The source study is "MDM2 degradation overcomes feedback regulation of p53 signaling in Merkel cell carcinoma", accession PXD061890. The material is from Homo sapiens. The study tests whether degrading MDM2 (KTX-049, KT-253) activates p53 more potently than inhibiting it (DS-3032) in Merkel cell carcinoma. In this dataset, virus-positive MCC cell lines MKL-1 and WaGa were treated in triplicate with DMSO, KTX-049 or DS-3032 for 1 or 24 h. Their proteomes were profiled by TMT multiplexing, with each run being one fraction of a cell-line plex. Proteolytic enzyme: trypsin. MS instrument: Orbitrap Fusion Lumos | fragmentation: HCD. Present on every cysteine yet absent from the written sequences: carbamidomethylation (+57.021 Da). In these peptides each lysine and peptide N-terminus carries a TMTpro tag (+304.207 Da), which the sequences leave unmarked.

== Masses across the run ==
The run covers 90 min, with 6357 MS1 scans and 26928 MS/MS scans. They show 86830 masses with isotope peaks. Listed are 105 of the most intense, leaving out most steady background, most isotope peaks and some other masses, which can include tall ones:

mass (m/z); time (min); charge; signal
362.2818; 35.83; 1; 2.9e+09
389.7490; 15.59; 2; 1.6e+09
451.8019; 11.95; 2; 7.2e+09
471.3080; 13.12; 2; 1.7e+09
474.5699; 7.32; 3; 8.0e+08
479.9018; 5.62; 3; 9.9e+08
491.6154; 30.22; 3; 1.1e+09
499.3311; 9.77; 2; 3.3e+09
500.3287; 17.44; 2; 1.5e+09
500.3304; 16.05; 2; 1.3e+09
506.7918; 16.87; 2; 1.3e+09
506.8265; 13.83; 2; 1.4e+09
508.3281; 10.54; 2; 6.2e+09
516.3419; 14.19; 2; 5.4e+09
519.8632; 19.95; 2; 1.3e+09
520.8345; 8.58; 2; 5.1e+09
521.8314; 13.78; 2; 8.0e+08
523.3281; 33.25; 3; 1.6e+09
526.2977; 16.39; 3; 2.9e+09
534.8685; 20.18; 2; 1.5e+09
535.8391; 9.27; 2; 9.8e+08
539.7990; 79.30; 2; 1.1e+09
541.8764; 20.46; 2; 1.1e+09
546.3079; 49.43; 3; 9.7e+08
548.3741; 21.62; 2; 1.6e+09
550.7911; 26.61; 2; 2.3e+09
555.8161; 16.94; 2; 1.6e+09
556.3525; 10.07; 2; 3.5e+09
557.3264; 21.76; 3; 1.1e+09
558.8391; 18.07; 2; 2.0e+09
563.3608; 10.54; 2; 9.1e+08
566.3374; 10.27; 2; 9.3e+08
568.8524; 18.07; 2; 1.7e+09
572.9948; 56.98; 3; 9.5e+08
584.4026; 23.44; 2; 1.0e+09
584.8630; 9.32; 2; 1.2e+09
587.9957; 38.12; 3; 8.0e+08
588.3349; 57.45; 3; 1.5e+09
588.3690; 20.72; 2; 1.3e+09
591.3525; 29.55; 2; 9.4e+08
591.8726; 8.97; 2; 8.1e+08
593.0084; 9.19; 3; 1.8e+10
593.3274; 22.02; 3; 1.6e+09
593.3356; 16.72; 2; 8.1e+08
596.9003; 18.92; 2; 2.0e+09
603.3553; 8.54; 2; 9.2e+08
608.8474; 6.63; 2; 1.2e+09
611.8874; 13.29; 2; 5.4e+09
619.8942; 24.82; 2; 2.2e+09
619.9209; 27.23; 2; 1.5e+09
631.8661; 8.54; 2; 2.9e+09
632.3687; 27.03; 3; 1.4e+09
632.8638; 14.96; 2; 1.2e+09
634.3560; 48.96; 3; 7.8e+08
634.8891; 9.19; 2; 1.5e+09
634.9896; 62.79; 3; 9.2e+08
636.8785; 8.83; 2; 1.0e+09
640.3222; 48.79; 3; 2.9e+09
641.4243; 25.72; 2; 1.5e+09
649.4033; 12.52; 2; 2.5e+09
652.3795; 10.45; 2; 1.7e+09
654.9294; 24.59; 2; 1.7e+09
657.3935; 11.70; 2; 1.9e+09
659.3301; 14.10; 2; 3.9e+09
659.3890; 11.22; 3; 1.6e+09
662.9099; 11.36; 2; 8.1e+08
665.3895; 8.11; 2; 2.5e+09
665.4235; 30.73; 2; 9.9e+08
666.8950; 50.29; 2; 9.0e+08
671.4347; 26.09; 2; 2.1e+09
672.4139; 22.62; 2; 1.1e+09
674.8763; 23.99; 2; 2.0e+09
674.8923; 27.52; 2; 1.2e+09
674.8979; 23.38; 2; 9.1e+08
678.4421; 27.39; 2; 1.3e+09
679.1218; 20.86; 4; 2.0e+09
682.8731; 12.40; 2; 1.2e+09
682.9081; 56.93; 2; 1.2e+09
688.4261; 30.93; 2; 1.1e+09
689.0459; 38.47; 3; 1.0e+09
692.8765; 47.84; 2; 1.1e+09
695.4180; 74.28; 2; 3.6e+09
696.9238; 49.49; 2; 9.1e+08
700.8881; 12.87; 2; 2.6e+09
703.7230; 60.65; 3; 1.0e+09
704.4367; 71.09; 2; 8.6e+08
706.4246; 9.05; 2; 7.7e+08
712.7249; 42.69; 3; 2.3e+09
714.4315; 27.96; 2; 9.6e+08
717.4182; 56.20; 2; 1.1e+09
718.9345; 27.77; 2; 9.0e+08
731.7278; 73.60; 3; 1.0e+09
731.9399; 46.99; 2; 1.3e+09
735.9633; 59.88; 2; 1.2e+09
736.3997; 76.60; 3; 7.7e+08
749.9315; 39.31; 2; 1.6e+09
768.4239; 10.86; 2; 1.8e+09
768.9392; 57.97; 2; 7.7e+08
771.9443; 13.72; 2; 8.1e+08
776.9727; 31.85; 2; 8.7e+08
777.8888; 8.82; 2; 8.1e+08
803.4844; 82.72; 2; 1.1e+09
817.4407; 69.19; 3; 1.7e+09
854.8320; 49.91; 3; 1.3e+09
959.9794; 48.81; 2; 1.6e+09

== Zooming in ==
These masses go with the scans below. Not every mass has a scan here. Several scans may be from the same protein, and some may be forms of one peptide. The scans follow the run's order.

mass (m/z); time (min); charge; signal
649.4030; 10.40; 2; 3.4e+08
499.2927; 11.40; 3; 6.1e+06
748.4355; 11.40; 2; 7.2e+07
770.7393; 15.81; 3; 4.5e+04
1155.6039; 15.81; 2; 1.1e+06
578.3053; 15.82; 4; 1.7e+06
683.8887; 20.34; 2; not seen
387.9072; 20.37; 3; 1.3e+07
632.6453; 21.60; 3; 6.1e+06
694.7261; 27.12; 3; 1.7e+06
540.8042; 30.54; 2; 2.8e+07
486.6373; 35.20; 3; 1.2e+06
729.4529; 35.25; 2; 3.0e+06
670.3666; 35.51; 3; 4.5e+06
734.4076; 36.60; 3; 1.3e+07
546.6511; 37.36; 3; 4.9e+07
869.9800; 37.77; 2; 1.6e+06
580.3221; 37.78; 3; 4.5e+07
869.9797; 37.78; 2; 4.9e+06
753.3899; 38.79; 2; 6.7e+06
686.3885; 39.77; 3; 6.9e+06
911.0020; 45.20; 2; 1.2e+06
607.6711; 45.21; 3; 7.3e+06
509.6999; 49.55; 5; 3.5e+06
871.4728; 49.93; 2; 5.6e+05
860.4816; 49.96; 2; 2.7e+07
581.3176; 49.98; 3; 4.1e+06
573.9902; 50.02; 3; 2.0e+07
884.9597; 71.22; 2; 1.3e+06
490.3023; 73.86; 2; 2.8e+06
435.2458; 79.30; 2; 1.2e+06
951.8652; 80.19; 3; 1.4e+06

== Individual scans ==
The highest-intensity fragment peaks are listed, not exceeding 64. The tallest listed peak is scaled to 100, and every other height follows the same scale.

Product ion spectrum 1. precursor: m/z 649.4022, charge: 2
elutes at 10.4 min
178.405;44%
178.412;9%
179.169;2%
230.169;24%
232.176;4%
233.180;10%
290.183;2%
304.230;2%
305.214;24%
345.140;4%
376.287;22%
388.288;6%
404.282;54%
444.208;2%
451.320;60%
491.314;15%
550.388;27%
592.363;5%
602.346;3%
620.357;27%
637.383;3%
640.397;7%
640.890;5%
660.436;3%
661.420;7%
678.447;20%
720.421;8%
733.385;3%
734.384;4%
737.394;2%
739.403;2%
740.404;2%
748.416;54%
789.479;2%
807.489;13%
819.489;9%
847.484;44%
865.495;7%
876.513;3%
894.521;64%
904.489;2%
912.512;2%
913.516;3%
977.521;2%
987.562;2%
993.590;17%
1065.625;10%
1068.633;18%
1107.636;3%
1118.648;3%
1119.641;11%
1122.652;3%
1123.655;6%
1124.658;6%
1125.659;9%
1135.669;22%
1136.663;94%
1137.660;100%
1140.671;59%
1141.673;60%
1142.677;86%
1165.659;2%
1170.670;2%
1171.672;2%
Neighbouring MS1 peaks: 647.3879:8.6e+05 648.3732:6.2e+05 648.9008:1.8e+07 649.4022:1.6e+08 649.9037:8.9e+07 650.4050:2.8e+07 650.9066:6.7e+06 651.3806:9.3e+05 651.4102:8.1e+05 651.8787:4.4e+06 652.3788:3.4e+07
Top candidate: not identified

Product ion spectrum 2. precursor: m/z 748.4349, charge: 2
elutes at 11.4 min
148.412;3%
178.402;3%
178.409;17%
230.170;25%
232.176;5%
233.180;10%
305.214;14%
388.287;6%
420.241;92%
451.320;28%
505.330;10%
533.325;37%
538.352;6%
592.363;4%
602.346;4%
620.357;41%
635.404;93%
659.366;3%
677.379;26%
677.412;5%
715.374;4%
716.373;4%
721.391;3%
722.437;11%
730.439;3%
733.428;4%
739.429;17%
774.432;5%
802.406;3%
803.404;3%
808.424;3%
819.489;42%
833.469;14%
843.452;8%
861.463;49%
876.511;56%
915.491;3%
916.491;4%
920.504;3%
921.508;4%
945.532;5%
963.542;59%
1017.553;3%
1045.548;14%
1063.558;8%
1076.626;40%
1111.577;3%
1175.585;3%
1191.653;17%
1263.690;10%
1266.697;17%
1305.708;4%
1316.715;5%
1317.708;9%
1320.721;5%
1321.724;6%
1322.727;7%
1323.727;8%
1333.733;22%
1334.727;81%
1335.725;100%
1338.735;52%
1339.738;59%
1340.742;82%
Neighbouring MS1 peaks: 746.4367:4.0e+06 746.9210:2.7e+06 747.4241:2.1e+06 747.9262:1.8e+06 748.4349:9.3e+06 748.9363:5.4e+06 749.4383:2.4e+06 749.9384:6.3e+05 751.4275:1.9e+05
Top candidate: DISGPSPSK (99%)
Protein: Methylthioribulose-1-phosphate dehydratase (APIP, Q96GX9)
Ion assignments:
ion	m/z
tag ion	305.214
b1	420.241
y1	451.320
a2	505.330
b2	533.325
y2	538.352
a3	592.363
b3-18	602.346
b3	620.357
y3	635.404
b4-18	659.366
b4	677.379
y4	722.437
p-18(2+)	739.429
b5	774.432
y5	819.489
a6	833.469
b6-18	843.452
b6	861.463
y6	876.511
y7-18	945.532
y7	963.542
a8	1017.553
b8	1045.548
y8	1076.626

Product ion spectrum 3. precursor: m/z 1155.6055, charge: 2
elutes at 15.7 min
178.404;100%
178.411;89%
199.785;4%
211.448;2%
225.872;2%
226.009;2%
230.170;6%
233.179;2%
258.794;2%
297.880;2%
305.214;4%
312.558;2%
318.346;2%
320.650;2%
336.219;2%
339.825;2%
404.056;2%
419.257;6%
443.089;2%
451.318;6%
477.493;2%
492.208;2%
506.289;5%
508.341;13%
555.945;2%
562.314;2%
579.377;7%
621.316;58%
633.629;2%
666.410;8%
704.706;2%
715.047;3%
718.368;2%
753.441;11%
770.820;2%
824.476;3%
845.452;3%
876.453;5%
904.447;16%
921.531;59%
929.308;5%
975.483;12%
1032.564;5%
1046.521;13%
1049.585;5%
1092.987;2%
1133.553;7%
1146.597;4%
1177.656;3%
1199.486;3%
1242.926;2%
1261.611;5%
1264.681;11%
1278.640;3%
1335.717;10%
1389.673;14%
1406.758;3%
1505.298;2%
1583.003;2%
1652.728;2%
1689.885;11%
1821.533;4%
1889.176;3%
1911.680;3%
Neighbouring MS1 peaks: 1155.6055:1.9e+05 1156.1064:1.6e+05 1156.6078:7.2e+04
Top candidate: NSDPWAASQQPASSAGK (99%)
Protein: Epsin-2 (EPN2, O95208)
Ion assignments:
ion	m/z
tag ion	305.214
b1	419.257
y1	451.318
b2	506.289
y2	508.341
y3	579.377
b3	621.316
y4	666.410
b4	718.368
y5	753.441
y6	824.476
y14(2+)	845.452
a5	876.453
b5	904.447
y7	921.531
b6	975.483
y8-17	1032.564
b7	1046.521
y8	1049.585
b8	1133.553
p-18(2+)	1146.597
y9	1177.656
b9	1261.611
y10	1264.681
y11	1335.717
b10	1389.673
y12	1406.758
y14	1689.885

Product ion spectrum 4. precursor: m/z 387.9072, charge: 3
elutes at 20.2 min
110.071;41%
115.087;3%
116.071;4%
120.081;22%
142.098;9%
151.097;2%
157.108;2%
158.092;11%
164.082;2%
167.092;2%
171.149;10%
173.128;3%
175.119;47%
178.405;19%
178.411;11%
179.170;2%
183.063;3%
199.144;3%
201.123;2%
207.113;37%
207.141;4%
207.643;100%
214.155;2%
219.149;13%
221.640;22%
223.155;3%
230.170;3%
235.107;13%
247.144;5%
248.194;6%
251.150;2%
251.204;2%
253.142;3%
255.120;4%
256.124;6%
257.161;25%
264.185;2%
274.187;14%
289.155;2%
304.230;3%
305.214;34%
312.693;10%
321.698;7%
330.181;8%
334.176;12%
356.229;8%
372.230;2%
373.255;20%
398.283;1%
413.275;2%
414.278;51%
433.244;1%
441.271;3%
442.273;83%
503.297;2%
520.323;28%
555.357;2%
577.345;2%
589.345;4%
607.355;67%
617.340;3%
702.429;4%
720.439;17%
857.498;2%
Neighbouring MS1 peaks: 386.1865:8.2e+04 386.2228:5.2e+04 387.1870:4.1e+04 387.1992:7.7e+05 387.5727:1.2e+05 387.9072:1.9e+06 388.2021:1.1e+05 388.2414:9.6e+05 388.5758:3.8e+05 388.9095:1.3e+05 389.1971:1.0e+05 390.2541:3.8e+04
Top candidate: HLSFVVR (99%)
Protein: Ubiquitin carboxyl-terminal hydrolase 9X (USP9X, Q93008)
Ion assignments:
ion	m/z
H immonium	110.071
F immonium	120.081
y1-18	157.108
y1-17	158.092
internal VV-28	171.149
internal LS-28	173.128
y1	175.119
internal VV	199.144
internal LS	201.123
internal SF-28	207.113
internal FV-28	219.149
b1(2+)	221.640
internal SF	235.107
internal FV	247.144
y2-17	257.161
y2	274.187
tag ion	305.214
b3-18(2+)	312.693
b3(2+)	321.698
internal SFV	334.176
y3-17	356.229
y3	373.255
a1	414.278
internal SFVV	433.244
b1	442.273
y4-17	503.297
y4	520.323
b2	555.357
y5-18	589.345
y5	607.355
y6-18	702.429
y6	720.439

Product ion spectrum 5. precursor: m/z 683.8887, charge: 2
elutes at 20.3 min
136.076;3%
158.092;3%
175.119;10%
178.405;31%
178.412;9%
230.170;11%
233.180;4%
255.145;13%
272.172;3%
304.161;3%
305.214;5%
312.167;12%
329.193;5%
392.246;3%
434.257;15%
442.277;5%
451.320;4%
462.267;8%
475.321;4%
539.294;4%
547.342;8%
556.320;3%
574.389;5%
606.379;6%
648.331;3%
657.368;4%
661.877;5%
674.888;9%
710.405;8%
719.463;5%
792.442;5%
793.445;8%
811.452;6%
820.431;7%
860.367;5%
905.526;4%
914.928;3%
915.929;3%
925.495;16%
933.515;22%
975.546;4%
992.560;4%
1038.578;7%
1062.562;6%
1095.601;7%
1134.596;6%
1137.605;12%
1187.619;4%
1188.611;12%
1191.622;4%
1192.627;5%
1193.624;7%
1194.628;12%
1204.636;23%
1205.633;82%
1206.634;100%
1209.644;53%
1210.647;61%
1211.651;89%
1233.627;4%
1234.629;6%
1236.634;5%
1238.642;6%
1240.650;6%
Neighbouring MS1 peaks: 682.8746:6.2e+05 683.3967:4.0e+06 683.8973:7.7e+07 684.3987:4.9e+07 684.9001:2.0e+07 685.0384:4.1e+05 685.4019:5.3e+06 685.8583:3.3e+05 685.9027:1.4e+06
Top candidate: EIYTNLGPR (99%)
Protein: Ubiquitin carboxyl-terminal hydrolase 9X (USP9X, Q93008) (or a close relative)
Ion assignments:
ion	m/z
Y immonium	136.076
y1-17	158.092
y1	175.119
y2-17	255.145
y2	272.172
tag ion	305.214
y3-17	312.167
y3	329.193
b1	434.257
y4	442.277
y5-17	539.294
b2	547.342
y5	556.320
y6	657.368
b3	710.405
b4-18	793.445
b4	811.452
y7	820.431
b5	925.495
y8	933.515
b6	1038.578
b7	1095.601
Probable second peptide in the scan: STIIGESISR, charge 2, m/z 683.90; its peaks: y4 462.267, b3 606.379, y6 648.331, b4 719.463, b6 905.526, y9 975.546, b7 992.560

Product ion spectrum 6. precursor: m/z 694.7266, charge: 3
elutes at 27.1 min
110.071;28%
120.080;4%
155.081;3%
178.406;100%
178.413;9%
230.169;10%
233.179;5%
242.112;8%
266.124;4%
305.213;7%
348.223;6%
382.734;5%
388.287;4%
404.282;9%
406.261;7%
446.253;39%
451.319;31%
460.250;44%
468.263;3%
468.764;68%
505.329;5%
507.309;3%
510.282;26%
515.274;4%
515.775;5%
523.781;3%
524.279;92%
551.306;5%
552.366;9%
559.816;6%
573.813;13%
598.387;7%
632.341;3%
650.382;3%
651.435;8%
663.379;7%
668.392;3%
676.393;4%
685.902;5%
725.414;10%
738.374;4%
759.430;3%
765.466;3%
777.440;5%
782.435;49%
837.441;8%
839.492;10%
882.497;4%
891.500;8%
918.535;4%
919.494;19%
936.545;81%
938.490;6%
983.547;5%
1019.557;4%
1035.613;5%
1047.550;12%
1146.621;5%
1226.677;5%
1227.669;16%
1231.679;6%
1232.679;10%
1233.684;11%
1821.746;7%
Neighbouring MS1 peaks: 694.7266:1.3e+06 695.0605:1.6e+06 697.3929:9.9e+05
Top candidate: VTYGGHQVPGSPFK (99%)
Protein: Filamin-A (FLNA, P21333)
Ion assignments:
ion	m/z
H immonium	110.071
F immonium	120.080
internal PG	155.081
internal PGS	242.112
internal HQ	266.124
tag ion	305.213
y3(2+)	348.223
y4-18(2+)	382.734
b1	404.282
y1	451.319
b6(2+)	460.250
b2	505.329
b7-18(2+)	515.274
b7-18(2+) isotope	515.775
b7(2+)	524.279
b8(2+)	573.813
y2	598.387
b3-18	650.382
b3	668.392
b4	725.414
b5	782.435
y5	839.492
a6	891.500
y6-18	918.535
b6	919.494
y6	936.545
a7	1019.557
y7	1035.613
b7	1047.550
b8	1146.621

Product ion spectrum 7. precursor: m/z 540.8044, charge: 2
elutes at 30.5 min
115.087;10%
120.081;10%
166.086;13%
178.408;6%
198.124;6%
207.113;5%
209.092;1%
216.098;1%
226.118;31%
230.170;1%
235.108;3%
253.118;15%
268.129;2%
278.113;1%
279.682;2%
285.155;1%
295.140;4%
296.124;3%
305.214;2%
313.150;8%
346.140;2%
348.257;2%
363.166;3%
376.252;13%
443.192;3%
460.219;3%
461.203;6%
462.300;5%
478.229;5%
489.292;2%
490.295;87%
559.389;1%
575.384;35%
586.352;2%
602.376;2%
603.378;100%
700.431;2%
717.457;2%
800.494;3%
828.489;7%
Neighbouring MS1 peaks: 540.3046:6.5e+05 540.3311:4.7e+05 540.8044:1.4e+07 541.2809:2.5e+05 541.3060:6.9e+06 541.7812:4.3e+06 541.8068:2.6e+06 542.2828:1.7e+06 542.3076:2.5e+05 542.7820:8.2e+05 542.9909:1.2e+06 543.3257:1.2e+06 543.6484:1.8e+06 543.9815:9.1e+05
Top candidate: ANLPQSF (99%)
Protein: Filamin-A (FLNA, P21333)
Ion assignments:
ion	m/z
F immonium	120.081
y1	166.086
internal PQ-28	198.124
internal QS	216.098
internal PQ	226.118
y2-18	235.108
y2	253.118
internal PQS-18	295.140
tag ion	305.214
internal PQS	313.150
a1	348.257
y3-18	363.166
b1	376.252
y4-18	460.219
y4-17	461.203
a2	462.300
y4	478.229
b2	490.295
a3	575.384
b3-17	586.352
b3	603.378
b4	700.431
a5	800.494
b5	828.489

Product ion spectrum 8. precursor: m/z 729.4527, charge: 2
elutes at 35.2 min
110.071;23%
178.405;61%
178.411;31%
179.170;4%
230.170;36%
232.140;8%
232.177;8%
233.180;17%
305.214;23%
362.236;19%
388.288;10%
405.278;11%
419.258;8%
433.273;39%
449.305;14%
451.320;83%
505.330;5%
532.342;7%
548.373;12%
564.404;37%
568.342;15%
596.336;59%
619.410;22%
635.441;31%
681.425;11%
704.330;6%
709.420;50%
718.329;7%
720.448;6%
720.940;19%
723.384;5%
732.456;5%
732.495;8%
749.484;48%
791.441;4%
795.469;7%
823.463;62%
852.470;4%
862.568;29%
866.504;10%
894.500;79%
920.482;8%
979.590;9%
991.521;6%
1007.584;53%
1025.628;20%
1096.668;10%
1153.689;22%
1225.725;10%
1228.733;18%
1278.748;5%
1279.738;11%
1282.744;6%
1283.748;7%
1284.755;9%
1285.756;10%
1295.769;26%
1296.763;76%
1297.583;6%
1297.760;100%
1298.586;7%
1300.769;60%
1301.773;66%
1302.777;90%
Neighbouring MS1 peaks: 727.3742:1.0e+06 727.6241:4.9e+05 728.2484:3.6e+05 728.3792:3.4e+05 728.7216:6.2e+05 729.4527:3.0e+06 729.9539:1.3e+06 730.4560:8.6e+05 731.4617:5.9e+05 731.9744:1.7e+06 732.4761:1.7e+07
Top candidate: GAYLNALK (98%)
Protein: Ubiquitin carboxyl-terminal hydrolase 9X (USP9X, Q93008) (or a close relative)
Ion assignments:
ion	m/z
tag ion	305.214
b1	362.236
a2	405.278
b2	433.273
y1	451.320
y2	564.404
a3	568.342
b3	596.336
y3	635.441
a4	681.425
b4	709.420
p-18(2+)	720.448
p-17(2+)	720.940
y4-17	732.456
y4	749.484
a5	795.469
b5	823.463
y5	862.568
a6	866.504
b6	894.500
a7	979.590
b7	1007.584
y6	1025.628
y7	1096.668

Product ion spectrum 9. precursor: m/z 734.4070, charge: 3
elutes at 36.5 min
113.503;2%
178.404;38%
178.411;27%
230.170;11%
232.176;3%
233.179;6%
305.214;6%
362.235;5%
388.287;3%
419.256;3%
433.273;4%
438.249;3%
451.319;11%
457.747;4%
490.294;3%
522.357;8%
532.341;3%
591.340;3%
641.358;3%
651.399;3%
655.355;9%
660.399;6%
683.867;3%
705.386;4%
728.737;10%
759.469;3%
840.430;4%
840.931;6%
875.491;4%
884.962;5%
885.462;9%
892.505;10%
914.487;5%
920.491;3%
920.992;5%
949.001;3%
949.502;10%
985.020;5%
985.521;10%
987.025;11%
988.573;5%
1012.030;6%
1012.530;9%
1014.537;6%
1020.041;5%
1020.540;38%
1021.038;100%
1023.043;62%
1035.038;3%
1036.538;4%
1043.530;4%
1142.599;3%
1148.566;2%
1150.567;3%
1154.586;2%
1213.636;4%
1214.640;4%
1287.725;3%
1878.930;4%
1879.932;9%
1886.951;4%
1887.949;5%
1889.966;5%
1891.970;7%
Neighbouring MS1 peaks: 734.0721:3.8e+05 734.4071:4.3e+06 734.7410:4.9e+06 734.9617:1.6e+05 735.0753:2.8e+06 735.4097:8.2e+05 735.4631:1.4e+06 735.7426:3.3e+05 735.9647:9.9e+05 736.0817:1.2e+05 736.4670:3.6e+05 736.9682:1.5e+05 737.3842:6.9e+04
Top candidate: unknown

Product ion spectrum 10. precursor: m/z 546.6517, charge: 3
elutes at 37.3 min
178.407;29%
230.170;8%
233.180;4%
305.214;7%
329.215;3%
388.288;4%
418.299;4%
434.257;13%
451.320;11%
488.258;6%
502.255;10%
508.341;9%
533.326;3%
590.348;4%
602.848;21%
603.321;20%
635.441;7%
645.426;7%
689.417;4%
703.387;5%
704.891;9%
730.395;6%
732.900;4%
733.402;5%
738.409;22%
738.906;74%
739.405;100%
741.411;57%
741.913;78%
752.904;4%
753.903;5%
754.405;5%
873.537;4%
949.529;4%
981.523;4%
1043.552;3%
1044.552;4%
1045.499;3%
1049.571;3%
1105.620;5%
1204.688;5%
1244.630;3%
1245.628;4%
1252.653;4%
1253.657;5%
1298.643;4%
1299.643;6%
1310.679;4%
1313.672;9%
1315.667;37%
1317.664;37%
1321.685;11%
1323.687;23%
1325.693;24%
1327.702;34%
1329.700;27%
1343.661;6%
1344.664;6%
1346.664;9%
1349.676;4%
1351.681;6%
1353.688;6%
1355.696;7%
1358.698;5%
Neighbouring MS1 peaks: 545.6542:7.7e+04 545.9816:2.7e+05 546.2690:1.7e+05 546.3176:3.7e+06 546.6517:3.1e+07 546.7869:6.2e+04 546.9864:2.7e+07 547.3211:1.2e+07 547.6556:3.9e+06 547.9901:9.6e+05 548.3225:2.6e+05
Top candidate: unassigned

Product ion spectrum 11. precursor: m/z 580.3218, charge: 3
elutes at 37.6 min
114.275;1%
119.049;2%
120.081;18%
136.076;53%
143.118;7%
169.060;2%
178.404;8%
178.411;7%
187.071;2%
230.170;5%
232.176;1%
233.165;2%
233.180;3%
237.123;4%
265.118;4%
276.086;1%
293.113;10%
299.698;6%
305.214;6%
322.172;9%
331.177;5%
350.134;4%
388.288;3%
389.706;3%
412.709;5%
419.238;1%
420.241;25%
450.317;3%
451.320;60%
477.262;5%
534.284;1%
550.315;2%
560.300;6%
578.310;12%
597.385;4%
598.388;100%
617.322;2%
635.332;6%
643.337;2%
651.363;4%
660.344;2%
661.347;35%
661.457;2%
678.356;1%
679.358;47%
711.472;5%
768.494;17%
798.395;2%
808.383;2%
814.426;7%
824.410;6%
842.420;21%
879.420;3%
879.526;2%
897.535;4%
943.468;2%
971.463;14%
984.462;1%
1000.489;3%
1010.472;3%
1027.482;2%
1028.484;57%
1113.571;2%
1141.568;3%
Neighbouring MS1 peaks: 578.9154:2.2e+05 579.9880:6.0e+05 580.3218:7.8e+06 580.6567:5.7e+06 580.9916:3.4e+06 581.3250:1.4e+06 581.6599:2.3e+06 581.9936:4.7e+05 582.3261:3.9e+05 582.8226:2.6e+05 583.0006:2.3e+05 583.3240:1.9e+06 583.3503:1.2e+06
Top candidate: N(deam)GTTYEGIFK (99%)
Protein: Ataxin-2-like protein (ATXN2L, Q8WWM7)
Ion assignments:
ion	m/z
F immonium	120.081
Y immonium	136.076
internal EG-18	169.060
internal EG	187.071
internal TY-28	237.123
internal TY	265.118
internal YE	293.113
y2(2+)	299.698
tag ion	305.214
internal YEG	350.134
b1	420.241
y1	451.320
b2	477.262
a3	550.315
b3-18	560.300
b3	578.310
y2	598.388
y9-18(2+)	651.363
b4-18	661.347
b4	679.358
y3	711.472
y4	768.494
a5	814.426
b5-18	824.410
b5	842.420
y5-18	879.526
y5	897.535
a6	943.468
b6	971.463
a7	1000.489
b7-18	1010.472
b7	1028.484
a8	1113.571
b8	1141.568

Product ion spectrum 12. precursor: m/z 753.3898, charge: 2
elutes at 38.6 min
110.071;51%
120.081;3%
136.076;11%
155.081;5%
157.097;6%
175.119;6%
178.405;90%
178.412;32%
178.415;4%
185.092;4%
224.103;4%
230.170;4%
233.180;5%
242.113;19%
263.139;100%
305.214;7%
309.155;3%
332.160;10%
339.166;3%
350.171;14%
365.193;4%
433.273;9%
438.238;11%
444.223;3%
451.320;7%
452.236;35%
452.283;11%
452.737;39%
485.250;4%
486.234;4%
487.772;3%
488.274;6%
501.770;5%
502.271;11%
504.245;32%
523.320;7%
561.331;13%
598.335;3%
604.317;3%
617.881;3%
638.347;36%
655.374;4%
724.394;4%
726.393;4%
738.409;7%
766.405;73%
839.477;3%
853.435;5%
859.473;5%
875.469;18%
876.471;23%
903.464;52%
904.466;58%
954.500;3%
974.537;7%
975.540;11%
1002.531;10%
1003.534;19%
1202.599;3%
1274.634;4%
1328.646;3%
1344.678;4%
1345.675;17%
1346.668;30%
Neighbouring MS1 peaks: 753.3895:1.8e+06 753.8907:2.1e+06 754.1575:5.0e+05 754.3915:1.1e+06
Top candidate: FADQHVPGSPF (99%)
Protein: Filamin-A (FLNA, P21333)
Ion assignments:
ion	m/z
H immonium	110.071
F immonium	120.081
internal PG	155.081
internal SP-28	157.097
internal SP	185.092
internal PGS-18	224.103
internal PGS	242.113
y2	263.139
tag ion	305.214
y3-18	332.160
internal PGSP	339.166
y3	350.171
internal QHV	365.193
b5(2+)	452.236
b1	452.283
b5(2+) isotope	452.737
y5-18	486.234
b6(2+)	501.770
y5	504.245
b2	523.320
b3	638.347
a4	738.409
b4	766.405
a5	875.469
b5	903.464
b5 isotope	904.466
a6	974.537
b6	1002.531

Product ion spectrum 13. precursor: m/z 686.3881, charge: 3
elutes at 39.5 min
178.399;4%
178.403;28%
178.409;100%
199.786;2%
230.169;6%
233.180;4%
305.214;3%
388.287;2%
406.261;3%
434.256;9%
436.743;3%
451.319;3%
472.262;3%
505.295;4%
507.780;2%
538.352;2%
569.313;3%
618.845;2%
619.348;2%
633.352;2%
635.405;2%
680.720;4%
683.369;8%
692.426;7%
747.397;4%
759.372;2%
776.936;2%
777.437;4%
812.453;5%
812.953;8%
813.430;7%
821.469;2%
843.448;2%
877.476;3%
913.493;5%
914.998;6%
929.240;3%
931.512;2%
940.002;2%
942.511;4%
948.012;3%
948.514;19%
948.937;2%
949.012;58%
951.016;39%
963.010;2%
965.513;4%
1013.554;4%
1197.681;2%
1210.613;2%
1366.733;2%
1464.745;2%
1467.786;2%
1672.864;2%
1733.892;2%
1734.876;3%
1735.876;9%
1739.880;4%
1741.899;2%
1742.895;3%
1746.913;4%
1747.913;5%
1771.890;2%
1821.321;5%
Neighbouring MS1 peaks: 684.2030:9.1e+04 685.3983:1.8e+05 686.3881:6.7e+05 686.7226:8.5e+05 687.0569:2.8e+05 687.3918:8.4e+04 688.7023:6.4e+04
Top candidate: EAGAGGLAIAVEGPSK with a sodium ion in place of a proton (+21.982 Da); the site is not settled (40%); other (60%)
Protein: Filamin-A (FLNA, P21333), if the peptide is right
Ion assignments:
ion	m/z
tag ion	305.214
a1	406.261
b1	434.256
y1	451.319
b2	505.295
y2	538.352
b4	633.352
y3	635.405
p-17(3+)	680.720
y4	692.426
b6	747.397
y14(2+)	776.936
y15(2+)	812.453
y15(2+) isotope	812.953
y5	843.448
b8	931.512
y6	942.511
y7	1013.554
y9	1197.681

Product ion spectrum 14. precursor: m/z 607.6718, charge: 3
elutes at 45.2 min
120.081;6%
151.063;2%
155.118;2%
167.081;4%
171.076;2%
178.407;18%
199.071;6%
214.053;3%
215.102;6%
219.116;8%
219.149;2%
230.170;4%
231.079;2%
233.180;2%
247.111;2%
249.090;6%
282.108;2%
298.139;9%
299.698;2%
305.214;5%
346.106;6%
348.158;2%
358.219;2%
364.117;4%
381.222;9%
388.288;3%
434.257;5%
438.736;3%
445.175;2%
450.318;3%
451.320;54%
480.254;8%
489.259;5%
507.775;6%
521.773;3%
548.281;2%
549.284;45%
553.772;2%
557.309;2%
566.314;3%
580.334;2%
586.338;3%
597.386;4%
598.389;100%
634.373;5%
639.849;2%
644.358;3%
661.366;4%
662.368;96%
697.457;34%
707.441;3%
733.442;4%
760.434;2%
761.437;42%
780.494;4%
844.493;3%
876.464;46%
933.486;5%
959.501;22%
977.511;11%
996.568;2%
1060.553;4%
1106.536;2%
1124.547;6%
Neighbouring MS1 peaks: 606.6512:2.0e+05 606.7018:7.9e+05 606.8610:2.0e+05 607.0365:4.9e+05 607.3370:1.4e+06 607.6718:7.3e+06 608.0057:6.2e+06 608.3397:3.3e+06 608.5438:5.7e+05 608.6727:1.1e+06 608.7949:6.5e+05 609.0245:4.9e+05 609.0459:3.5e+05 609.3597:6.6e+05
Top candidate: EDIVDTM(ox)VFK (99%)
Protein: Ataxin-2-like protein (ATXN2L, Q8WWM7)
Ion assignments:
ion	m/z
F immonium	120.081
internal VD	215.102
internal M(ox)V-28	219.116
internal TM(ox)-18	231.079
internal M(ox)V	247.111
internal TM(ox)	249.090
y2(2+)	299.698
tag ion	305.214
internal DTM(ox)-18	346.106
internal TM(ox)V	348.158
internal DTM(ox)	364.117
b1	434.257
y1	451.320
b2	549.284
p-64(3+)	586.338
y2	598.389
a3	634.373
b3-18	644.358
b3	662.368
y3	697.457
a4	733.442
b4	761.437
y4-64	780.494
y4	844.493
b5	876.464
b6-18	959.501
b6	977.511
y6-64	996.568
b7-64	1060.553
b7-18	1106.536
b7	1124.547

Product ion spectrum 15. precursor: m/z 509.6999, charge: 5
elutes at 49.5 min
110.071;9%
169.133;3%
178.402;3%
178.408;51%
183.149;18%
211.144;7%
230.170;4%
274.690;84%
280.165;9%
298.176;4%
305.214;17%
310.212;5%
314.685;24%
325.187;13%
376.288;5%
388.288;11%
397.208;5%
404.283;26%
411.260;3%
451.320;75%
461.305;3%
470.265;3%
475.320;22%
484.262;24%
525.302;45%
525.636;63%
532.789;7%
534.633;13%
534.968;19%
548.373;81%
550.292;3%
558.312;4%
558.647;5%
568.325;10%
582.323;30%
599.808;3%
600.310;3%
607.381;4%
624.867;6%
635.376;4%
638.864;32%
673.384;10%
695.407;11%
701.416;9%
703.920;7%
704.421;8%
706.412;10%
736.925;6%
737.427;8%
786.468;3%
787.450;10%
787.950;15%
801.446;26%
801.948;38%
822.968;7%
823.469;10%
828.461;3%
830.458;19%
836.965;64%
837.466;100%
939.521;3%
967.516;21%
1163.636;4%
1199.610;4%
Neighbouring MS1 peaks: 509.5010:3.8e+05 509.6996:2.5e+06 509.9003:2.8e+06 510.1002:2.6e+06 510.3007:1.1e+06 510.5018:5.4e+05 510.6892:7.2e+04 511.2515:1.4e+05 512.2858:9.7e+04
Top candidate: no peptide assigned

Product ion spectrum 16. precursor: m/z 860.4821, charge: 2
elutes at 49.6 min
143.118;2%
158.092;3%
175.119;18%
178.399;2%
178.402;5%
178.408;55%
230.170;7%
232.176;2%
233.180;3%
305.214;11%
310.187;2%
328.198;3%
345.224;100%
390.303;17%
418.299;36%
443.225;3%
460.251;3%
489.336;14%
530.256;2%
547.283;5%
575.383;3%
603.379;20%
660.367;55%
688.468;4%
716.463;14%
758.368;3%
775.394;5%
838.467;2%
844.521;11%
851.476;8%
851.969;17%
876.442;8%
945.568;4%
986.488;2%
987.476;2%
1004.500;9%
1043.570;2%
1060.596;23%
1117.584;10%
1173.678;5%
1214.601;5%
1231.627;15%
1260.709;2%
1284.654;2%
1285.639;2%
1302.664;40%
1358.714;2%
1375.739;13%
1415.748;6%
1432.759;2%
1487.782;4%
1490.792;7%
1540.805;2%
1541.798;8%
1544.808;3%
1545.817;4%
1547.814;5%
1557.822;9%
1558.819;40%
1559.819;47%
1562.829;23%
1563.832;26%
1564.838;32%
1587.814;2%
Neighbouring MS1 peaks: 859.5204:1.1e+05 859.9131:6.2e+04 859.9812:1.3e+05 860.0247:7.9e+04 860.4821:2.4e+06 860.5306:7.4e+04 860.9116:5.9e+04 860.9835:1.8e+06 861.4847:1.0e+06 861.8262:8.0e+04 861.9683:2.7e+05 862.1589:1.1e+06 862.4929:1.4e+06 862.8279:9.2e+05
Top candidate: IANLQTDLSDGLR (99%)
Protein: Filamin-A (FLNA, P21333)
Ion assignments:
ion	m/z
y1-17	158.092
y1	175.119
tag ion	305.214
y3-17	328.198
y3	345.224
a1	390.303
b1	418.299
y4-17	443.225
y4	460.251
b2	489.336
y5-17	530.256
y5	547.283
a3	575.383
b3	603.379
y6	660.367
a4	688.468
b4	716.463
y7-17	758.368
y7	775.394
b5	844.521
p-18(2+)	851.476
p-17(2+)	851.969
y8	876.442
b6	945.568
y9-18	986.488
y9-17	987.476
y9	1004.500
b7-17	1043.570
b7	1060.596
y10	1117.584
b8	1173.678
y11-17	1214.601
y11	1231.627
b9	1260.709
y12-18	1284.654
y12-17	1285.639
y12	1302.664
b10-17	1358.714
b10	1375.739
b11	1432.759

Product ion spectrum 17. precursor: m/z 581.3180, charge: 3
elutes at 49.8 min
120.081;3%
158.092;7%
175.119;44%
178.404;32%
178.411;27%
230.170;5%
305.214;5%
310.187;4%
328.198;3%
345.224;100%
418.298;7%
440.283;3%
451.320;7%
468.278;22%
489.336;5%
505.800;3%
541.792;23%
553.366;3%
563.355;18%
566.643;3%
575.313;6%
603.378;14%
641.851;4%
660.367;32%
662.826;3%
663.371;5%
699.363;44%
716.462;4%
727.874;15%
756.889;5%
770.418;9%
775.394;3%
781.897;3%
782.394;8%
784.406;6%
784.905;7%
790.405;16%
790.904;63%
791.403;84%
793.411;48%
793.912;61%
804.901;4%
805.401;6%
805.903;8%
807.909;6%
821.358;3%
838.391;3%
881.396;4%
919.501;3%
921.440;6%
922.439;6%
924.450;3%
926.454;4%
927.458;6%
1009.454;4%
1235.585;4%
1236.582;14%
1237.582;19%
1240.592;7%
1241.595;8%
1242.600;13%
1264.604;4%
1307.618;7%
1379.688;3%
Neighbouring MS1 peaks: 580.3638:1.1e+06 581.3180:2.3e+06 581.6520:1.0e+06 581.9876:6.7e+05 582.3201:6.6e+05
Against scan 16, this peptide measures about 21.98 Da heavier. Shared peaks include that scan's b1, b2, b3, b4, y1, y3 and y6.
Top candidate: IANLQTDLSDGLR with a sodium ion in place of a proton (+21.982 Da) (unlocalised) (90%)
Protein: Filamin-A (FLNA, P21333)
Ion assignments:
ion	m/z
y1-17	158.092
y1	175.119
tag ion	305.214
y3-17	328.198
y3	345.224
b1	418.298
b2	489.336
p-18(3+)	575.313
b3	603.378
y6	660.367
y12(2+)	662.826
b4	716.462
y8-17	881.396
y9-17	1009.454
y11-17	1236.582
y11-17 isotope	1237.582
y12-17	1307.618

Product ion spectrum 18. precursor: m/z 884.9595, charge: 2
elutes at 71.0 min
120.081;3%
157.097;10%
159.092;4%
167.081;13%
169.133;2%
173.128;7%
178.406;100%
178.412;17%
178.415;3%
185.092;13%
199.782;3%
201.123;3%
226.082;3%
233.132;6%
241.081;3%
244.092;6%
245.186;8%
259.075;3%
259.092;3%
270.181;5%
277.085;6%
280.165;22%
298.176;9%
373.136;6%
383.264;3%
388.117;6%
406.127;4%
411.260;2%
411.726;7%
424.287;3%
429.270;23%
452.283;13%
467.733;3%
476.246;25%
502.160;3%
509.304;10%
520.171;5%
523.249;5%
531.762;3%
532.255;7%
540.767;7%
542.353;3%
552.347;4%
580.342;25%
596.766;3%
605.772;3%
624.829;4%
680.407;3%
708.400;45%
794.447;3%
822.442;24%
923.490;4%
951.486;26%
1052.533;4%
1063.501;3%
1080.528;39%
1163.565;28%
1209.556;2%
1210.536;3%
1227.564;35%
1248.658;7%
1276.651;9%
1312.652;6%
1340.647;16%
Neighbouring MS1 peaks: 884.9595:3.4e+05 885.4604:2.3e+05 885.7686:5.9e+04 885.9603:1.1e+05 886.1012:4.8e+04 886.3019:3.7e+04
Top candidate: FGAQNEEM(ox)LPSIL (99%)
Protein: Coatomer subunit gamma-1 (COPG1, Q9Y678)
Ion assignments:
ion	m/z
F immonium	120.081
internal PS-28	157.097
internal PS-18	167.081
internal SI-28	173.128
internal PS	185.092
internal SI	201.123
internal NE-18	226.082
internal EE-18	241.081
internal NE	244.092
y2	245.186
internal EM(ox)-18	259.075
internal EE	259.092
internal EM(ox)	277.085
internal LPS-18	280.165
internal LPS	298.176
internal NEE	373.136
internal EEM(ox)-18	388.117
internal EEM(ox)	406.127
y4-18	411.260
a1	424.287
y4	429.270
b1	452.283
b2	509.304
internal NEEM(ox)	520.171
y5	542.353
a3	552.347
b3	580.342
a4	680.407
b4	708.400
a5	794.447
b5	822.442
a6	923.490
b6	951.486
a7	1052.533
b7-17	1063.501
b7	1080.528
b8-64	1163.565
b8-18	1209.556
b8-17	1210.536
b8	1227.564
b9-64	1276.651
a9	1312.652
b9	1340.647

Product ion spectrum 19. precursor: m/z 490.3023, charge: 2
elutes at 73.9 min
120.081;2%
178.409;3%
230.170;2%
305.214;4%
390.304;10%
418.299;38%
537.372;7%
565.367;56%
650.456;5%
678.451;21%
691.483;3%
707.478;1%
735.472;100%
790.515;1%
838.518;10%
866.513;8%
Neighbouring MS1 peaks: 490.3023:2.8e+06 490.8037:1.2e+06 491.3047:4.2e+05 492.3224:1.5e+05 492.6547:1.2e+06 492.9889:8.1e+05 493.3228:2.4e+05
Top candidate: no reliable match

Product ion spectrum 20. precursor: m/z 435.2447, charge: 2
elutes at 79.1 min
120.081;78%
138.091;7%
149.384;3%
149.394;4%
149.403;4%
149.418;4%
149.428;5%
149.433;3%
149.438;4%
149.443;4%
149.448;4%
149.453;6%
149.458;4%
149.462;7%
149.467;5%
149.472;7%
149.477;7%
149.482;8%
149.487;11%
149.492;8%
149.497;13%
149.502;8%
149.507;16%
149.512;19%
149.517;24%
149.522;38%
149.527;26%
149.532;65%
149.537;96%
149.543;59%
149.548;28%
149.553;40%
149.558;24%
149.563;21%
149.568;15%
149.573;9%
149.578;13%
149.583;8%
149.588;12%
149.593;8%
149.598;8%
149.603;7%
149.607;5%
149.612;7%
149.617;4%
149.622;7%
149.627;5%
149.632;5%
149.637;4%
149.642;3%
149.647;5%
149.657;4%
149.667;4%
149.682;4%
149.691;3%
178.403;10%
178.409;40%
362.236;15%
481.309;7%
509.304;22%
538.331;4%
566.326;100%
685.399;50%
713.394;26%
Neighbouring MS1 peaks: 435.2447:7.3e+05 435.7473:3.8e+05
Top candidate: none found

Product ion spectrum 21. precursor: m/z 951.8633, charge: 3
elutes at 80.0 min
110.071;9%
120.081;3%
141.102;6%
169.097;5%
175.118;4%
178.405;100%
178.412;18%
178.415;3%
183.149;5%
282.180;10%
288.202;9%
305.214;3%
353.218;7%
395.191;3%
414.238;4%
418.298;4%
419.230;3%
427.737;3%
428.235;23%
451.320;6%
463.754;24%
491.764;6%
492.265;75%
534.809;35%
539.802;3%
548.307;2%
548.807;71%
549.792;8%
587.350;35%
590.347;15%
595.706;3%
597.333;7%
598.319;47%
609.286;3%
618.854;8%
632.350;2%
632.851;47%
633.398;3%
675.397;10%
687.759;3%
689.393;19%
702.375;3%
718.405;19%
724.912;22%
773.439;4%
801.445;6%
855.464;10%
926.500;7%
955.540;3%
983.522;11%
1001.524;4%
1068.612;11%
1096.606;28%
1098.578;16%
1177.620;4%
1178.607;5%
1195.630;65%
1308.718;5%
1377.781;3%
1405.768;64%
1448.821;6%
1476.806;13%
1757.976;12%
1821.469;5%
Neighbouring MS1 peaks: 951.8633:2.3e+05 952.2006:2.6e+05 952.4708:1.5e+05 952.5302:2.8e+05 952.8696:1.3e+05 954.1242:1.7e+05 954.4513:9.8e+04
Top candidate: LGDQHAGLPALAPIPPAEVDGLEIR (99%)
Protein: Thrombospondin-3 (THBS3, P49746)
Ion assignments:
ion	m/z
H immonium	110.071
internal PA-28	141.102
internal PA	169.097
y1	175.118
internal LPA	282.180
y2	288.202
tag ion	305.214
internal PALA	353.218
internal PPAE	395.191
b1	418.298
b5-18(2+)	419.230
b5(2+)	428.235
b6(2+)	463.754
b7(2+)	492.265
b8-18(2+)	539.802
b8(2+)	548.807
y10(2+)	549.792
y5	587.350
b3	590.347
b9(2+)	597.333
y11(2+)	598.319
internal PPAEVD	609.286
b10(2+)	632.851
b11(2+)	689.393
y6	702.375
b4	718.405
b12(2+)	724.912
b13(2+)	773.439
y7	801.445
b5	855.464
b6	926.500
y19-18(2+)	955.540
b7	983.522
y9	1001.524
a8	1068.612
b8	1096.606
y10	1098.578
y11-18	1177.620
y11-17	1178.607
y11	1195.630
y12	1308.718
b11	1377.781
y13	1405.768
b12	1448.821
y14	1476.806
y17	1757.976

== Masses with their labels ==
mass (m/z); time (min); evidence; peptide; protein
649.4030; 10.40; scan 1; unassigned; -
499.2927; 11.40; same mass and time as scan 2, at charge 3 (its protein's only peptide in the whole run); DISGPSPSK; APIP (rests on one peptide)
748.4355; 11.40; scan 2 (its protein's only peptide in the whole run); DISGPSPSK; APIP (rests on one peptide)
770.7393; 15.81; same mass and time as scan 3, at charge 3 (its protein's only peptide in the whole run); NSDPWAASQQPASSAGK; EPN2 (rests on one peptide)
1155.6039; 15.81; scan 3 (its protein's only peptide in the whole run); NSDPWAASQQPASSAGK; EPN2 (rests on one peptide)
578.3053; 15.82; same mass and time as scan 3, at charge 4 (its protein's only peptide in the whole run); NSDPWAASQQPASSAGK; EPN2 (rests on one peptide)
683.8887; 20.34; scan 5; EIYTNLGPR; USP9X (or a close relative)
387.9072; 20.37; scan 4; HLSFVVR; USP9X
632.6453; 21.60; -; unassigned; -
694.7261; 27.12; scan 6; VTYGGHQVPGSPFK; FLNA
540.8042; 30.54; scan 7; ANLPQSF; FLNA
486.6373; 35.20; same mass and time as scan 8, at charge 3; GAYLNALK; USP9X (or a close relative)
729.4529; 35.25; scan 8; GAYLNALK; USP9X (or a close relative)
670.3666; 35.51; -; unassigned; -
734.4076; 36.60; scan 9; unassigned; -
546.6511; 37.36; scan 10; unassigned; -
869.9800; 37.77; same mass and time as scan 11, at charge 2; N(deam)GTTYEGIFK; ATXN2L
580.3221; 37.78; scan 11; N(deam)GTTYEGIFK; ATXN2L
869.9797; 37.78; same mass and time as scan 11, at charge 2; N(deam)GTTYEGIFK; ATXN2L
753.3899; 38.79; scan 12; FADQHVPGSPF; FLNA
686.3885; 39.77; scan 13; EAGAGGLAIAVEGPSK plus a sodium ion in place of a proton (+21.982 Da), site not determined (only a guess); FLNA, if the peptide is right
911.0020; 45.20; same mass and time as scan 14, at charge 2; EDIVDTM(ox)VFK; ATXN2L
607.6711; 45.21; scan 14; EDIVDTM(ox)VFK; ATXN2L
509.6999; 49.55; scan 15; unassigned; -
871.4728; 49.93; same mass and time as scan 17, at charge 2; IANLQTDLSDGLR, carrying a sodium ion in place of a proton (+21.982 Da) at an undetermined site; FLNA
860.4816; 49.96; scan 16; IANLQTDLSDGLR; FLNA
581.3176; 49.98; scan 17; IANLQTDLSDGLR, carrying a sodium ion in place of a proton (+21.982 Da) at an undetermined site; FLNA
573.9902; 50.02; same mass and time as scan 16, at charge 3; IANLQTDLSDGLR; FLNA
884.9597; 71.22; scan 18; FGAQNEEM(ox)LPSIL; COPG1
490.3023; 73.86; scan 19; unassigned; -
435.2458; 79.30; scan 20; unassigned; -
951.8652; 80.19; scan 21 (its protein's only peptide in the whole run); LGDQHAGLPALAPIPPAEVDGLEIR; THBS3 (rests on one peptide)

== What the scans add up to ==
- Scans 4, 5 and 8: 3 peptides of Ubiquitin carboxyl-terminal hydrolase 9X (USP9X, Q93008). These scans cover residues 795-803, 885-891 and 1146-1153 of its 2554 residues. 2 of the peptides could also come from a close relative.
- Scans 6, 7, 12, 16 and 17: 4 peptides of Filamin-A (FLNA, P21333). These scans cover residues 64-76, 1426-1439, 1465-1471 and 2120-2130 of its 2647 residues. Scan 13 may belong here too.
- Scans 11 and 14: 2 peptides of Ataxin-2-like protein (ATXN2L, Q8WWM7). These scans cover residues 141-150 and 177-186 of its 1075 residues.